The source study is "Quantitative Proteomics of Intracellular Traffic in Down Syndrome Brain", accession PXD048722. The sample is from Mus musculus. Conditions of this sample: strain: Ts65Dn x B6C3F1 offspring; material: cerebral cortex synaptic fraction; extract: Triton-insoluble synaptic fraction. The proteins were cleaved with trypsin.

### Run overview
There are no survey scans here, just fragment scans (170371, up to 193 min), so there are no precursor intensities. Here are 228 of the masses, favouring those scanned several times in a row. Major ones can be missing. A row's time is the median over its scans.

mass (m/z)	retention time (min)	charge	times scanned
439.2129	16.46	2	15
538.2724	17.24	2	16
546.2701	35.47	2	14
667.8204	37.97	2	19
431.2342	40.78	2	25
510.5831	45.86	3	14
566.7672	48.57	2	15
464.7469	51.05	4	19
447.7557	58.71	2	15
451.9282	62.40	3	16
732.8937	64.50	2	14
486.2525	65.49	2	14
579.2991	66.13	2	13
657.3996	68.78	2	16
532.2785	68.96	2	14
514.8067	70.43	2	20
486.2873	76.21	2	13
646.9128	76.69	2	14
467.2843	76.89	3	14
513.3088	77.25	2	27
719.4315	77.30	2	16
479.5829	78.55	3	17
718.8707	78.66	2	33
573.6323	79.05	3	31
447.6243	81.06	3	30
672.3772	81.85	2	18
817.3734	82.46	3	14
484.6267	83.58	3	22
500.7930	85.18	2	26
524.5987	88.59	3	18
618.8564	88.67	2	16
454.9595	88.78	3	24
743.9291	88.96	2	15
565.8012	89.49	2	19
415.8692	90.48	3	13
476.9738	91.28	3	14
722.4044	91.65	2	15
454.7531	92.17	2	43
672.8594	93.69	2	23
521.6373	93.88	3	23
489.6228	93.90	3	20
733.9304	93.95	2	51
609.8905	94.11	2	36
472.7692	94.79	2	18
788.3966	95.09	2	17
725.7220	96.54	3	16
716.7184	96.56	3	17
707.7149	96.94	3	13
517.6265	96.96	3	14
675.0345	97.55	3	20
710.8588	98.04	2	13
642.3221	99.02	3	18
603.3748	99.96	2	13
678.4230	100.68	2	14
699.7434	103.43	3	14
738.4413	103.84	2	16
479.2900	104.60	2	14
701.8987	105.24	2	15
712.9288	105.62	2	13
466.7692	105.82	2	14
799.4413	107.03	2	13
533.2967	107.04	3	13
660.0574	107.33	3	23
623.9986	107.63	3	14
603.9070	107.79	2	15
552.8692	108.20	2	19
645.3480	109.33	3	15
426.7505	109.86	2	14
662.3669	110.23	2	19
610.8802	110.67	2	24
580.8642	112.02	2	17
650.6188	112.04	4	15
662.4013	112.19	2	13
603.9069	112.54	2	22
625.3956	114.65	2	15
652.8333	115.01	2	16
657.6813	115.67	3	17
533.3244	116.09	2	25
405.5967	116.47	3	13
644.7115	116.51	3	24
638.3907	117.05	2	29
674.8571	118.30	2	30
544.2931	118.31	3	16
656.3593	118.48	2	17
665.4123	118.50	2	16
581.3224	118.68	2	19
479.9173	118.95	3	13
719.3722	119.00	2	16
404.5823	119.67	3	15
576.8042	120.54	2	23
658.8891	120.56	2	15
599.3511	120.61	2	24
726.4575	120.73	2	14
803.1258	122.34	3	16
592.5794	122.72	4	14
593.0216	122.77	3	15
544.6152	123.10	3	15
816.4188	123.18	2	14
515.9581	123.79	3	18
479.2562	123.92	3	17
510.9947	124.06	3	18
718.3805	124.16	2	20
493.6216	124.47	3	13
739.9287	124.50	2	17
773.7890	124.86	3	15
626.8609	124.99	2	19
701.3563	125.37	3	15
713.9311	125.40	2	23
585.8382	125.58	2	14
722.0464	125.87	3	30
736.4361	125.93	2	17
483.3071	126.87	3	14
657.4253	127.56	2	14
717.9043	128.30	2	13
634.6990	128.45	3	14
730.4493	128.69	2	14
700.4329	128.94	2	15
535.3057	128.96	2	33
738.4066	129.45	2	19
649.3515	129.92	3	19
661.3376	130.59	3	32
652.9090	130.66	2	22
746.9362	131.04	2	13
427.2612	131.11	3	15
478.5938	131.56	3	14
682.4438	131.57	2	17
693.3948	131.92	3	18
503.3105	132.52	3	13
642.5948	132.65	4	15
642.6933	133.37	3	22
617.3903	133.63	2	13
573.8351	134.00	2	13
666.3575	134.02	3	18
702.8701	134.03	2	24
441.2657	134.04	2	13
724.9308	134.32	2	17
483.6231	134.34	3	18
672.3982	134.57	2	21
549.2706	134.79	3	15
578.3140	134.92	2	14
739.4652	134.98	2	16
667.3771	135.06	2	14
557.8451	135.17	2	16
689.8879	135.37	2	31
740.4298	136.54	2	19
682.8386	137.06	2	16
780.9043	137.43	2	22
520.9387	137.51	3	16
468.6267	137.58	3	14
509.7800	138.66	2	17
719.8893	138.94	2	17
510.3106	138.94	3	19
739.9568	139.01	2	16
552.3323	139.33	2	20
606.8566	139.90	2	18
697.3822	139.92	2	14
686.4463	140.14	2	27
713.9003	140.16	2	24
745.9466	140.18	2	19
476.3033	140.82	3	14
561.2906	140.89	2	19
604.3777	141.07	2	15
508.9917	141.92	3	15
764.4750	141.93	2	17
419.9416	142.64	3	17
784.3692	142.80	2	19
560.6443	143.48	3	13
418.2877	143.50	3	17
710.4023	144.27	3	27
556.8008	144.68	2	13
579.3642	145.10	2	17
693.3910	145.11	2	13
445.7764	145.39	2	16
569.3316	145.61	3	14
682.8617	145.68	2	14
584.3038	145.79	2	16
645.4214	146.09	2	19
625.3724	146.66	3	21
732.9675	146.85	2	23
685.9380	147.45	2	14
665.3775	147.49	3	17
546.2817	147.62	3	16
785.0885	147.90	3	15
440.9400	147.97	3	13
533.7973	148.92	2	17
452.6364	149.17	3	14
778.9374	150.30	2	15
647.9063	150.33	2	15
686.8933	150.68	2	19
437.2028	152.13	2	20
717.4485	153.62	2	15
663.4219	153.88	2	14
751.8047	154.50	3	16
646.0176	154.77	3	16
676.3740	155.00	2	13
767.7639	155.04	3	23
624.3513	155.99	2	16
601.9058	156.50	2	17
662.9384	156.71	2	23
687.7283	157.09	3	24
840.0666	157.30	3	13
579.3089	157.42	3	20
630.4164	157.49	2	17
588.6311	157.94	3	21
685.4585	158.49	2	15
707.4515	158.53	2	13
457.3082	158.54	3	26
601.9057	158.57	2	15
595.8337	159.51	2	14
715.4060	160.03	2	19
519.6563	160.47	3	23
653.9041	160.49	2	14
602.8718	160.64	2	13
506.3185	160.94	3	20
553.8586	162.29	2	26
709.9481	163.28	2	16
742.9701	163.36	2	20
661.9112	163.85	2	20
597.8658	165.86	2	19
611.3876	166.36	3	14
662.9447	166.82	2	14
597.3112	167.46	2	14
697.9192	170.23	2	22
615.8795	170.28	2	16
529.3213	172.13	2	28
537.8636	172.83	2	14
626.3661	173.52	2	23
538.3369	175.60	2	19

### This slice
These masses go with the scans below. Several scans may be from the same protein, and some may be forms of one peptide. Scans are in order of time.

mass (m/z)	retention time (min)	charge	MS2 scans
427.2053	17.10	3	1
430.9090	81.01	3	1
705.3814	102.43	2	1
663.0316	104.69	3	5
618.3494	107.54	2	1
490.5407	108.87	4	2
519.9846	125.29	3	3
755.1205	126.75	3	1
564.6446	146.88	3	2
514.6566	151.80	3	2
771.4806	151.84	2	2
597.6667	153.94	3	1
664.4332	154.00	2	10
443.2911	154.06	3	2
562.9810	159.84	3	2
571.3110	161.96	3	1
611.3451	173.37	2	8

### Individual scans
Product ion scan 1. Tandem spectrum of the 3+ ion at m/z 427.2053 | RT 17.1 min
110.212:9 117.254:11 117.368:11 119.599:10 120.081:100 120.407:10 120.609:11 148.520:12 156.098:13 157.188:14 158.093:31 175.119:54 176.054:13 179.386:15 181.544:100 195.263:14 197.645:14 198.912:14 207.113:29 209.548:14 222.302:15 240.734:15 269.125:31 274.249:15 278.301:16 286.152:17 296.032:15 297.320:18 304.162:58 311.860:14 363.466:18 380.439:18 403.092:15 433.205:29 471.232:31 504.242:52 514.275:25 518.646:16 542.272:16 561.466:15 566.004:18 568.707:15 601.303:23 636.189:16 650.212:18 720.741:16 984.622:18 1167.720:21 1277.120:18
Ion assignments: 120.081 = imm(F), 304.162 = y2+, 175.119 = y1+, 504.242 = y4+, 471.232 = b4+, 269.125 = b2-NH3+, 158.093 = y1-NH3+, 433.205 = y3+, 514.275 = a5+, 286.152 = b2+, 542.272 = b5+
First choice: ERQGASFAEER (very strong)

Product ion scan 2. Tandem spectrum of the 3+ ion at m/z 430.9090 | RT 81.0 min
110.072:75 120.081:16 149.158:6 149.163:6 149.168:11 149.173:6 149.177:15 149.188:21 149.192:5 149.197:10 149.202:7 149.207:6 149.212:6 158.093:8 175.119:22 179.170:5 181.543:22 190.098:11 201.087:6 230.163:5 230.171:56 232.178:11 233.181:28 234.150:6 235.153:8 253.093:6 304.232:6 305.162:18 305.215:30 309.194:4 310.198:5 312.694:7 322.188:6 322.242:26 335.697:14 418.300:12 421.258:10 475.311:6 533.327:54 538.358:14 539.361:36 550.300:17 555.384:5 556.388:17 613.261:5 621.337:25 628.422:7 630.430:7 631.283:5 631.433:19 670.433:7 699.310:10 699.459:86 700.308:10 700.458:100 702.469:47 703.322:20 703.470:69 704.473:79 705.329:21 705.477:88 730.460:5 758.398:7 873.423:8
Ion assignments: 110.072 = imm(H), 533.327 = b2+, 305.215 = cleaved tag, 621.337 = y5+, 175.119 = y1+, 305.162 = y2-NH3+, 550.300 = y4+, 120.081 = imm(F), 335.697 = b3++, 418.300 = b1+, 421.258 = y3+, 158.093 = y1-NH3+, 873.423 = y7+, 758.398 = y6+, 322.188 = y2+
First choice: [TMTpro]-LDHAEVFR (very strong)

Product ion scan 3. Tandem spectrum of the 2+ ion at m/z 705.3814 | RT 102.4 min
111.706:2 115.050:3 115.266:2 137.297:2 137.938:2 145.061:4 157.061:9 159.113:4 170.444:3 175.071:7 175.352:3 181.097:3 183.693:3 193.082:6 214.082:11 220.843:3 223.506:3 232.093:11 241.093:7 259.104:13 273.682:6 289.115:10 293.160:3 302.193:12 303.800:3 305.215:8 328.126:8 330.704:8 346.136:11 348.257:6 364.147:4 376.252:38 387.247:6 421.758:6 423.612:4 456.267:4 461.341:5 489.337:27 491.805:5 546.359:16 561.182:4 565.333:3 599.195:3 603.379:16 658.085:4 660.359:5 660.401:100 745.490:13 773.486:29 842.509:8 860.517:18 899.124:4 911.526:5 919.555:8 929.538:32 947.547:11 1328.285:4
Ion assignments: 660.401 = b5+, 376.252 = b1+, 929.538 = b8-H2O+, 773.486 = b6+, 489.337 = b2+, 860.517 = b7+, 603.379 = b4+, 546.359 = b3+, 745.490 = a6+, 259.104 = internal GGGS, 947.547 = b8+, 232.093 = y3-H2O+, 346.136 = y5-H2O+, 289.115 = y4-H2O+, 919.555 = a8+, 305.215 = cleaved tag, 842.509 = b7-H2O+, 175.071 = y2-H2O+, 348.257 = a1+, 193.082 = y2+, 461.341 = a2+, 364.147 = y5+, 145.061 = internal GS, 115.050 = internal GG
First choice: [TMTpro]-AIGGGLSSVGGGSS (very strong)

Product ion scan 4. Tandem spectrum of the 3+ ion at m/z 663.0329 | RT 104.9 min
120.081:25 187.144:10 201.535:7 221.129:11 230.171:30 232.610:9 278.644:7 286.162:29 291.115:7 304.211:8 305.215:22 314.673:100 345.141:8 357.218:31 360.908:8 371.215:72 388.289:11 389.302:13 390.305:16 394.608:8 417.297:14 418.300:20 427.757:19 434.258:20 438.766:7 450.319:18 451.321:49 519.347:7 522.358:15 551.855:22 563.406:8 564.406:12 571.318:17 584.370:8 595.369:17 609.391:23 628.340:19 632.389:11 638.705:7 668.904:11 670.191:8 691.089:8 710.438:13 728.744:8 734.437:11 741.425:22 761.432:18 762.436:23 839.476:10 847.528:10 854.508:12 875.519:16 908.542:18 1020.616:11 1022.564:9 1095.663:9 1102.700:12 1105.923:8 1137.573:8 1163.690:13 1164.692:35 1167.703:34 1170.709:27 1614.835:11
Ion assignments: 314.673 = b3++, 371.215 = b4++, 451.321 = y1+, 286.162 = b2++, 120.081 = imm(F), 609.391 = y3+, 305.215 = cleaved tag, 741.425 = b4+, 434.258 = b1+, 628.340 = b3+, 427.757 = b5++, 571.318 = b2+, 522.358 = y2+, 710.438 = y4+, 854.508 = b5+, 839.476 = y5+
First choice: [TMTpro]-EHGLIFM[Oxidation]ETSAK[TMTpro] (very strong)

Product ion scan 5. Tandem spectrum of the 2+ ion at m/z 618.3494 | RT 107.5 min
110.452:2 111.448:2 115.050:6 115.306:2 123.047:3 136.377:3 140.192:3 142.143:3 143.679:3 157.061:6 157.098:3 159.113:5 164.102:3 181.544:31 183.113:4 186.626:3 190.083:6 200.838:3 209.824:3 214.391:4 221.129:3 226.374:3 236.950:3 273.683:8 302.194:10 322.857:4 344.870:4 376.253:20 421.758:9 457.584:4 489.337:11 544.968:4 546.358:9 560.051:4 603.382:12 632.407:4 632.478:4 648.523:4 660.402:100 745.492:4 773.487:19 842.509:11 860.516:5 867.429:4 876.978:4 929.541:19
Relative to scan 3, this peptide measures about 174.06 Da lighter. Shared peaks include scan 3's b1+, b2+, b3+, b4+, b5+, b6+ and b7+. Moved by the same mass: that scan's y5+ to 190.083 (y3+ here).
Ion assignments: 660.402 = b5+, 376.253 = b1+, 929.541 = b8-H2O+, 773.487 = b6+, 603.382 = b4+, 842.509 = b7-H2O+, 489.337 = b2+, 546.358 = b3+, 190.083 = y3+, 115.050 = y2-H2O+, 860.516 = b7+, 745.492 = a6+, 632.407 = a5+, 157.098 = internal VG
First choice: [TMTpro]-AIGGGLSSVGGG (very strong)

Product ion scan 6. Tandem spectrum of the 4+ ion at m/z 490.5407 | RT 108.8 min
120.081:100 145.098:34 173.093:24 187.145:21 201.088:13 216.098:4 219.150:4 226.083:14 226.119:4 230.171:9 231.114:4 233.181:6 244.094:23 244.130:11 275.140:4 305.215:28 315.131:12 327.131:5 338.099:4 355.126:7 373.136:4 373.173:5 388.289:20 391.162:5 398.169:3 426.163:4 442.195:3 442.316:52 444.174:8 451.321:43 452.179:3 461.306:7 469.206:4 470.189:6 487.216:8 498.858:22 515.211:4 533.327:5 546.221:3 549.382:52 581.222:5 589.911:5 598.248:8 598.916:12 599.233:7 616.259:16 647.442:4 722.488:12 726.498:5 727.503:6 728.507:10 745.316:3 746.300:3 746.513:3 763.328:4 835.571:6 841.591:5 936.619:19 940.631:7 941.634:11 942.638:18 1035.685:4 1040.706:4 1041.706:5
Ion assignments: 120.081 = imm(F), 442.316 = y2++, 549.382 = y4++, 451.321 = y1+, 145.098 = a2+, 305.215 = cleaved tag, 173.093 = b2+, 244.094 = internal EN, 498.858 = y3++, 616.259 = b6+, 226.083 = internal EN-H2O, 201.088 = internal AE, 315.131 = internal AEN, 598.916 = y5++, 244.130 = b3+, 444.174 = internal AENE, 598.248 = b6-H2O+, 487.216 = b5+, 599.233 = b6-NH3+, 355.126 = internal ENE-H2O, 470.189 = b5-NH3+, 373.173 = b4+, 391.162 = internal NEF, 589.911 = y5-H2O++, 647.442 = internal TLK[TMTpro], 216.098 = internal EN-CO, 226.119 = b3-H2O+, 763.328 = b7+, 373.136 = internal ENE, 469.206 = b5-H2O+, 745.316 = b7-H2O+, 746.300 = b7-NH3+, 746.513 = internal VTLK[TMTpro]
First choice: TAAENEFVTLK[TMTpro]K[TMTpro] (very strong)

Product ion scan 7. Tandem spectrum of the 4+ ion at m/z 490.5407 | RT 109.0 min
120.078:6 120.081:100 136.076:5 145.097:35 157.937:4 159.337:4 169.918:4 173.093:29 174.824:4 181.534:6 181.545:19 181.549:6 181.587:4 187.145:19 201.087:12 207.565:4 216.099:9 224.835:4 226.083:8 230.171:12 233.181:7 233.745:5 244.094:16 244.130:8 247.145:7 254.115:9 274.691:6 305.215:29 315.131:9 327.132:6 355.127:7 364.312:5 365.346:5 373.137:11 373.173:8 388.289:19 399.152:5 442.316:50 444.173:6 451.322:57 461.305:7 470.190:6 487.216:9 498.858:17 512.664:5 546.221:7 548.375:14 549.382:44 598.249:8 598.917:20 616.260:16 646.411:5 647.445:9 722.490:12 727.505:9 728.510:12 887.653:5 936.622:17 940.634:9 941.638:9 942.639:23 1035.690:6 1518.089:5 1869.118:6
The same precursor as scan 6 and at about the same time. Recurring here: that scan's b4+, b5+, b6+, y1+, y2++, y3++, y4++ and y5++.
Ion assignments: 120.081 = imm(F), 451.322 = y1+, 442.316 = y2++, 549.382 = y4++, 145.097 = a2+, 173.093 = b2+, 305.215 = cleaved tag, 598.917 = y5++, 498.858 = y3++, 616.260 = b6+, 244.094 = internal EN, 201.087 = internal AE, 373.137 = internal ENE, 315.131 = internal AEN, 487.216 = b5+, 647.445 = internal TLK[TMTpro], 216.099 = internal EN-CO, 373.173 = b4+, 598.249 = b6-H2O+, 244.130 = b3+, 226.083 = internal EN-H2O, 355.127 = internal ENE-H2O, 247.145 = internal FV, 470.190 = b5-NH3+, 444.173 = internal AENE
First choice: TAAENEFVTLK[TMTpro]K[TMTpro] (very strong)

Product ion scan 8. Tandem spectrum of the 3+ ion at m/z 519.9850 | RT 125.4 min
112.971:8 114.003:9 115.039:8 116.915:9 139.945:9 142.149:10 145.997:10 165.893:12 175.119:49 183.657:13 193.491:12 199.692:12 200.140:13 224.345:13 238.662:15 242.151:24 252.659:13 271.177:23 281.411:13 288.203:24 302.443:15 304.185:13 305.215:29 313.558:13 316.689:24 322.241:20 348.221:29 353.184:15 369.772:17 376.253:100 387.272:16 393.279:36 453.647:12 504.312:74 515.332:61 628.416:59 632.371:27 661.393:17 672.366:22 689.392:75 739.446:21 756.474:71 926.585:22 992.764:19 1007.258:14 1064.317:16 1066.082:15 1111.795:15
Ion assignments: 376.253 = b1+, 689.392 = b4+, 504.312 = b2+, 756.474 = y6+, 515.332 = y4+, 628.416 = y5+, 175.119 = y1+, 305.215 = cleaved tag, 632.371 = b3+, 242.151 = internal LQ, 288.203 = y2+, 271.177 = y2-NH3+, 926.585 = y8+, 672.366 = b4-NH3+, 739.446 = y6-NH3+, 661.393 = a4+, 387.272 = y3+
First choice: [TMTpro]-AQQGLQLQVLR (very strong)

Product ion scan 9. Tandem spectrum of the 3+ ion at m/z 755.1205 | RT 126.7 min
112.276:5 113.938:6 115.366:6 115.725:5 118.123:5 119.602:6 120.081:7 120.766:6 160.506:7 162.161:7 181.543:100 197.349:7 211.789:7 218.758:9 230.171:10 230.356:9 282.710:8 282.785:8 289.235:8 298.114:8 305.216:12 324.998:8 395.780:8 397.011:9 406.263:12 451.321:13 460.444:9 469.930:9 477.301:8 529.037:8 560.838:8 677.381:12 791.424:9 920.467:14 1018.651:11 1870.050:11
Compared with scan 6, this peptide measures about 304.21 Da heavier. Shared peaks include scan 6's y1+. Moved by the same mass: that scan's b2+ to 477.301, b4+ to 677.381, b5+ to 791.424, b6+ to 920.467.
Ion assignments: 920.467 = b6+, 451.321 = y1+, 305.216 = cleaved tag, 677.381 = b4+, 406.263 = b1+, 791.424 = b5+, 477.301 = b2+, 120.081 = imm(F)
First choice: [TMTpro]-TAAENEFVTLK[TMTpro]K[TMTpro] (very strong)

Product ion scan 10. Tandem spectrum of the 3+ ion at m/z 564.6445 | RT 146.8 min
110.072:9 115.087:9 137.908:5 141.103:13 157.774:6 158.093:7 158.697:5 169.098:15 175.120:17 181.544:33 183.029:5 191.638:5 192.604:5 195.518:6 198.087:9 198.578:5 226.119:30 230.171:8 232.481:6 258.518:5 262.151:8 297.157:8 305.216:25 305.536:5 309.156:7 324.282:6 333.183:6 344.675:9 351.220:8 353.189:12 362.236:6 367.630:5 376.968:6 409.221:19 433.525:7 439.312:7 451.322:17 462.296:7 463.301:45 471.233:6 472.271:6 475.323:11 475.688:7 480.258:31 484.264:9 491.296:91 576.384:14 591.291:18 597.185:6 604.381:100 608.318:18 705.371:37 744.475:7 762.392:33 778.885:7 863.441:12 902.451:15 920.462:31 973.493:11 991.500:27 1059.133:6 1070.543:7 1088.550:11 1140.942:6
Ion assignments: 604.381 = b2+, 491.296 = b1+, 463.301 = a1+, 705.371 = y6+, 762.392 = y7+, 920.462 = y9+, 480.258 = y4+, 226.119 = internal PQ, 991.500 = y10+, 305.216 = cleaved tag, 409.221 = y3+, 591.291 = y5-NH3+, 608.318 = y5+, 175.120 = y1+, 902.451 = y9-H2O+, 169.098 = internal PA, 576.384 = a2+, 141.103 = internal PA-CO, 863.441 = y8+, 353.189 = y6++, 973.493 = y10-H2O+, 1088.550 = y11+, 344.675 = y6-NH3++, 297.157 = internal PQA, 262.151 = y2+, 158.093 = y1-NH3+, 1070.543 = y11-H2O+
First choice: [TMTpro]-WLPAGTGPQAFSR (very strong)

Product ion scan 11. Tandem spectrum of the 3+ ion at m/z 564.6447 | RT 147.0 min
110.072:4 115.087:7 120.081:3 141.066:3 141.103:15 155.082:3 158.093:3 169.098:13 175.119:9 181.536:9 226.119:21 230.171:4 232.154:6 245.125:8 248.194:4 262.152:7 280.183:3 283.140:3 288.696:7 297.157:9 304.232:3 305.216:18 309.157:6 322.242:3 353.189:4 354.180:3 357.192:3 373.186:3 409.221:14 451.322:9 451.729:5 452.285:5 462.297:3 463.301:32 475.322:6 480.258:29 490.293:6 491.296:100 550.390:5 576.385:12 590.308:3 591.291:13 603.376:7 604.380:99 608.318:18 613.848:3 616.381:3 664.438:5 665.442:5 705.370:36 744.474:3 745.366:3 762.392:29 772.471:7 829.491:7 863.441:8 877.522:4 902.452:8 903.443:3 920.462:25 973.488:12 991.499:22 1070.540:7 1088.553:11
The same precursor as scan 10 and at about the same time. Shared peaks include that scan's y5+, y6+, y6++, y7+, y8+, y9+, y10+ and y11+.
Ion assignments: 491.296 = b1+, 604.380 = b2+, 705.370 = y6+, 463.301 = a1+, 762.392 = y7+, 480.258 = y4+, 920.462 = y9+, 991.499 = y10+, 226.119 = internal PQ, 608.318 = y5+, 305.216 = cleaved tag, 141.103 = internal PA-CO, 409.221 = y3+, 591.291 = y5-NH3+, 169.098 = internal PA, 973.488 = y10-H2O+, 576.385 = a2+, 1088.553 = y11+, 175.119 = y1+, 297.157 = internal PQA, 902.452 = y9-H2O+, 245.125 = y2-NH3+, 863.441 = y8+, 829.491 = b5+, 772.471 = b4+, 1070.540 = y11-H2O+, 262.152 = y2+, 451.729 = y9-H2O++, 353.189 = y6++, 155.082 = internal GP, 120.081 = imm(F), 744.474 = a4+, 745.366 = y7-NH3+, 373.186 = y7-NH3++, 283.140 = internal GPQ, 354.180 = internal GPQA, 903.443 = y9-NH3+, 158.093 = y1-NH3+, 590.308 = y5-H2O+
First choice: [TMTpro]-WLPAGTGPQAFSR (very strong)

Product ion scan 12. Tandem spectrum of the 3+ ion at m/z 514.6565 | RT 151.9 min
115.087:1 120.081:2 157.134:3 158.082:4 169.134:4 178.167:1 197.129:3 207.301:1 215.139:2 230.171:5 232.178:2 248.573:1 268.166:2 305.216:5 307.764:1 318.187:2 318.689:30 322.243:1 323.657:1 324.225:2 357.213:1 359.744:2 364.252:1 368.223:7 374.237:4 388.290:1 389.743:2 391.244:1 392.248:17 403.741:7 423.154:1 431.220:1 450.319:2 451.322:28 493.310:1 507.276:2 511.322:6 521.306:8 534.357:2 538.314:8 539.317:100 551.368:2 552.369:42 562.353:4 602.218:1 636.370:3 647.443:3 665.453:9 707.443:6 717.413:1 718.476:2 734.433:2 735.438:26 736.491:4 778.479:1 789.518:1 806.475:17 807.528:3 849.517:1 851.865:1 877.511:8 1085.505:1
Ion assignments: 539.317 = b2+, 552.369 = y2+, 451.322 = y1+, 735.438 = b4+, 806.475 = b5+, 392.248 = b1+, 665.453 = y3+, 521.306 = b2-H2O+, 877.511 = b6+, 511.322 = a2+, 707.443 = a4+, 305.216 = cleaved tag, 736.491 = y4+, 169.134 = internal PV-CO, 636.370 = b3+, 647.443 = y3-H2O+, 197.129 = internal PV, 807.528 = y5+, 268.166 = internal PVA, 120.081 = imm(F), 534.357 = y2-H2O+, 718.476 = y4-H2O+, 215.139 = internal LT, 359.744 = y4-H2O++, 324.225 = y3-H2O++, 778.479 = a5+, 364.252 = a1+, 789.518 = y5-H2O+, 849.517 = a6+, 357.213 = internal AALT
First choice: [TMTpro]-SFPVAALTK[TMTpro] (very strong)

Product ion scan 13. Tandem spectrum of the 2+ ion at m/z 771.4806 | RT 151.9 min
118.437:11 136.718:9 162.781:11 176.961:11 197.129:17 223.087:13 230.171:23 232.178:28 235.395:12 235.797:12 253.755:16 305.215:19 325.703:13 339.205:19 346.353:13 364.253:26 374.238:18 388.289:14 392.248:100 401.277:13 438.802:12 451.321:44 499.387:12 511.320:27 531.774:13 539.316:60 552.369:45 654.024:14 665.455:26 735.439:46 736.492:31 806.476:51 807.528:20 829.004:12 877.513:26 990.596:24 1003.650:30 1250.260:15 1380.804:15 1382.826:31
The same neutral mass as scan 12, in a different charge state and at about the same time. The peaks in common include that scan's b4+, b5+, b6+, y1+, y2+, y3+, y4+ and y5+.
Ion assignments: 392.248 = b1+, 539.316 = b2+, 806.476 = b5+, 735.439 = b4+, 552.369 = y2+, 451.321 = y1+, 736.492 = y4+, 1003.650 = y7+, 511.320 = a2+, 364.253 = a1+, 665.455 = y3+, 877.513 = b6+, 990.596 = b7+, 807.528 = y5+, 339.205 = internal PVAA, 305.215 = cleaved tag, 197.129 = internal PV
First choice: [TMTpro]-SFPVAALTK[TMTpro] (very strong)

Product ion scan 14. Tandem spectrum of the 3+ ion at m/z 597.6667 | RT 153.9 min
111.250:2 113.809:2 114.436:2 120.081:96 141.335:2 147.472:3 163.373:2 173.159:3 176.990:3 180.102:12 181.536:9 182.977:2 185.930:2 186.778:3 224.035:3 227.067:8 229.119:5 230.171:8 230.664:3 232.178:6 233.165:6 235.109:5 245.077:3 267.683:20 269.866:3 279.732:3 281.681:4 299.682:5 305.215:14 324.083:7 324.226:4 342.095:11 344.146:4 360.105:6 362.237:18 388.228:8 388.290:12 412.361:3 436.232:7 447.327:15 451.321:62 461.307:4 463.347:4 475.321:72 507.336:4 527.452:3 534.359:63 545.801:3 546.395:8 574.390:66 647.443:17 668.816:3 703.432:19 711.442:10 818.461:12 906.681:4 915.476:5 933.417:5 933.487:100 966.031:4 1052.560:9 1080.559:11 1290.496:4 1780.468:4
Ion assignments: 933.487 = b6+, 120.081 = imm(F), 475.321 = b2+, 574.390 = b3+, 534.359 = y2-CH4SO+, 451.321 = y1+, 267.683 = y2-CH4SO++, 703.432 = b4+, 362.237 = b1+, 647.443 = y3-CH4SO+, 447.327 = a2+, 305.215 = cleaved tag, 818.461 = b5+, 342.095 = internal EDD-H2O, 1080.559 = b7+, 711.442 = y3+, 1052.560 = a7+, 546.395 = a3+, 227.067 = internal ED-H2O, 360.105 = internal EDD, 915.476 = b6-H2O+, 229.119 = internal VE, 299.682 = y2++, 344.146 = internal VED, 245.077 = internal ED
First choice: [TMTpro]-GLVEDDFLM[Oxidation]K[TMTpro] (very strong)

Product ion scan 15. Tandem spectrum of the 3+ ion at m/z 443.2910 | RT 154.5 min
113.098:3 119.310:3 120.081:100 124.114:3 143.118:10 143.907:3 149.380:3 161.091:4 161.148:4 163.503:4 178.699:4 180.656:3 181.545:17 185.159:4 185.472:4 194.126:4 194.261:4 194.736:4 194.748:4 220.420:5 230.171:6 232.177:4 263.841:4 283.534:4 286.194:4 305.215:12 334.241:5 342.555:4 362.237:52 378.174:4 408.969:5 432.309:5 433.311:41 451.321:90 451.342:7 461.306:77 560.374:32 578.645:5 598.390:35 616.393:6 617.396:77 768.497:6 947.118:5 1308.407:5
Ion assignments: 120.081 = imm(F), 451.321 = y1+, 461.306 = b2+, 617.396 = b4+, 362.237 = b1+, 433.311 = a2+, 598.390 = y2+, 560.374 = b3+, 305.215 = cleaved tag, 768.497 = y4+, 334.241 = a1+
First choice: [TMTpro]-GVVGLFK[TMTpro] (very strong)

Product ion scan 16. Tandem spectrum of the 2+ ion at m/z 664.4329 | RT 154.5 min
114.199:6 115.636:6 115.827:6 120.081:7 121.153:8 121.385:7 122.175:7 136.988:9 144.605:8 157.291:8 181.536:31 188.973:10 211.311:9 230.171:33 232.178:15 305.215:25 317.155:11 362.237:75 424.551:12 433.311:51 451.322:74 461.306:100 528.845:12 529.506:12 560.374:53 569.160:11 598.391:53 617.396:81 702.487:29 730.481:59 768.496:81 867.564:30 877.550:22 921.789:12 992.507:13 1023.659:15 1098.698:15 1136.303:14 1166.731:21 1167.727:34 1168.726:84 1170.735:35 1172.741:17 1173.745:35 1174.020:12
Same neutral mass as scan 15, at another charge and at about the same time. Recurring here: that scan's b1+, b2+, b3+, b4+, y1+, y2+ and y4+.
Ion assignments: 461.306 = b2+, 617.396 = b4+, 768.496 = y4+, 362.237 = b1+, 451.322 = y1+, 730.481 = b5+, 560.374 = b3+, 598.391 = y2+, 433.311 = a2+, 867.564 = y5+, 702.487 = a5+, 305.215 = cleaved tag, 877.550 = b6+, 120.081 = imm(F)
First choice: [TMTpro]-GVVGLFK[TMTpro] (very strong)

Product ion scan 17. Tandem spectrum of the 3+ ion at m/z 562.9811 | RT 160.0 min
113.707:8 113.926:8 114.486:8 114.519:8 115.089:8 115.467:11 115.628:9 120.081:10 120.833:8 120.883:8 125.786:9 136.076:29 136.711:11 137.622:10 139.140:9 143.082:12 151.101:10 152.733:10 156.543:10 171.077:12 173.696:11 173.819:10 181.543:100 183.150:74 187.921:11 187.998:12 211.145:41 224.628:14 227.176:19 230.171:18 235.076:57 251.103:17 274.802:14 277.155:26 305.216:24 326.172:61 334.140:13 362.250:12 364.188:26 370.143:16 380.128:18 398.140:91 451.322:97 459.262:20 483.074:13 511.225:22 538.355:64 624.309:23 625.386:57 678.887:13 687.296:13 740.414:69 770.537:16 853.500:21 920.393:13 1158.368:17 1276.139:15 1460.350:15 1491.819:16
Ion assignments: 451.322 = y1+, 398.140 = b3+, 183.150 = internal LP-CO, 740.414 = y4+, 538.355 = y2+, 326.172 = internal PLD, 625.386 = y3+, 235.076 = b2+, 211.145 = internal LP, 136.076 = imm(Y), 277.155 = internal YL, 364.188 = internal SYL, 305.216 = cleaved tag, 624.309 = b5+, 511.225 = b4+, 853.500 = y5+, 227.176 = internal LL, 380.128 = b3-H2O+, 251.103 = internal SY, 370.143 = a3+, 334.140 = b3-CH4SO+, 171.077 = b2-CH4SO+
First choice: M[Oxidation]SYLLLPLDSSK[TMTpro] (very strong)

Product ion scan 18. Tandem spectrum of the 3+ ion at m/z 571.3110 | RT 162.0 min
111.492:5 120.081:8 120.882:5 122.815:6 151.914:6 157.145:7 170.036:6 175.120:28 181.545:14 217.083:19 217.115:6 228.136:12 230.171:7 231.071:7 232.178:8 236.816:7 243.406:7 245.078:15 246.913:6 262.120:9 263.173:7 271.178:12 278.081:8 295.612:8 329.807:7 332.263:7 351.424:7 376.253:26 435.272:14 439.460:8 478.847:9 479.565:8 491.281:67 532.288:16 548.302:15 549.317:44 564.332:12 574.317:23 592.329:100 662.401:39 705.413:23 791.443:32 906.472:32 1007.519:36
Ion assignments: 592.329 = b3+, 491.281 = b2+, 549.317 = y4+, 662.401 = y5+, 1007.519 = y8+, 906.472 = y7+, 791.443 = y6+, 175.120 = y1+, 376.253 = b1+, 574.317 = b3-H2O+, 705.413 = b4+, 217.083 = internal DT, 532.288 = y4-NH3+, 245.078 = internal DE, 435.272 = y3+, 228.136 = internal IN, 564.332 = a3+, 271.178 = y2-NH3+, 262.120 = internal NF, 120.081 = imm(F)
First choice: [TMTpro]-ADTLTDEINFLR (very strong)

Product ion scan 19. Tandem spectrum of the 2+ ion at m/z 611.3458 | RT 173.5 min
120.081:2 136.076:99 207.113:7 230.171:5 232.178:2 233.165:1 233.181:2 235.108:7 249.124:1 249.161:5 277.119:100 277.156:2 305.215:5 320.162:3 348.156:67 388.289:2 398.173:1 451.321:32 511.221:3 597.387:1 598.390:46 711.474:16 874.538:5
Ion assignments: 277.119 = b2+, 136.076 = imm(Y), 348.156 = b3+, 598.390 = y2+, 451.321 = y1+, 711.474 = y3+, 207.113 = internal YA-CO, 235.108 = internal YA, 874.538 = y4+, 249.161 = internal YL-CO, 305.215 = cleaved tag, 511.221 = b4+, 320.162 = a3+, 120.081 = imm(F), 277.156 = internal YL, 398.173 = internal YAY, 249.124 = a2+
First choice: [Acetyl]-AYAYLFK[TMTpro] (very strong)

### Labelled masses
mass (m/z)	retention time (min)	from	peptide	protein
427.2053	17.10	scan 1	ERQGASFAEER	Lzts3
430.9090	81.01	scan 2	[TMTpro]-LDHAEVFR	Sbf1
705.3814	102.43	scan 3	[TMTpro]-AIGGGLSSVGGGSS	KRT6A of Homo sapiens (or a close relative), a contaminant
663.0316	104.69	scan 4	[TMTpro]-EHGLIFM[Oxidation]ETSAK[TMTpro]	Rab2a (or a close relative)
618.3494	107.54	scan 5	[TMTpro]-AIGGGLSSVGGG	KRT6A of Homo sapiens (or a close relative), a contaminant
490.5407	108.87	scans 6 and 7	TAAENEFVTLK[TMTpro]K[TMTpro]	KRT6A of Homo sapiens (or a close relative), a contaminant
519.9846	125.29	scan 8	[TMTpro]-AQQGLQLQVLR	Lzts3
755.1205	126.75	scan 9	[TMTpro]-TAAENEFVTLK[TMTpro]K[TMTpro]	KRT6A of Homo sapiens (or a close relative), a contaminant
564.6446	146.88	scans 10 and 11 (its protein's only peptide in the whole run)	[TMTpro]-WLPAGTGPQAFSR	Vasp (rests on one peptide)
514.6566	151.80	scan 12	[TMTpro]-SFPVAALTK[TMTpro]	Sbf1
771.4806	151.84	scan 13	[TMTpro]-SFPVAALTK[TMTpro]	Sbf1
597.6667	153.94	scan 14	[TMTpro]-GLVEDDFLM[Oxidation]K[TMTpro]	Sbf1
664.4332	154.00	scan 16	[TMTpro]-GVVGLFK[TMTpro]	Sbf1 (or a close relative)
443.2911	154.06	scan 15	[TMTpro]-GVVGLFK[TMTpro]	Sbf1 (or a close relative)
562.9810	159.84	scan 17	M[Oxidation]SYLLLPLDSSK[TMTpro]	Sbf1
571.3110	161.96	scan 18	[TMTpro]-ADTLTDEINFLR	KRT6A of Homo sapiens (or a close relative), a contaminant
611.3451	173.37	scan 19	[Acetyl]-AYAYLFK[TMTpro]	Rab2a

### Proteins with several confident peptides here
- Scans 1 and 8: 2 peptides of Leucine zipper putative tumor suppressor 3 (Lzts3, A2AHG0). These scans cover residues 412-422 and 619-629 of its 700 residues.
- Scans 2, 12, 13, 14, 15, 16 and 17: 5 peptides of Myotubularin-related protein 5 (Sbf1, Q6ZPE2). These scans cover residues 139-146, 409-418, 764-775, 955-963 and 1216-1222 of its 1867 residues. 1 of the peptides could also come from a close relative.
- Scans 3, 5, 6, 7, 9 and 18: 4 peptides of Keratin, type II cytoskeletal 6A (KRT6A, P02538, Homo sapiens), a common contaminant. These scans cover residues 261-272, 288-299 and 534-547 of its 564 residues.
- Scans 4 and 19: 2 peptides of Ras-related protein Rab-2A (Rab2a, P53994). These scans cover residues 2-8 and 140-151 of its 212 residues. 1 of the peptides could also come from a close relative.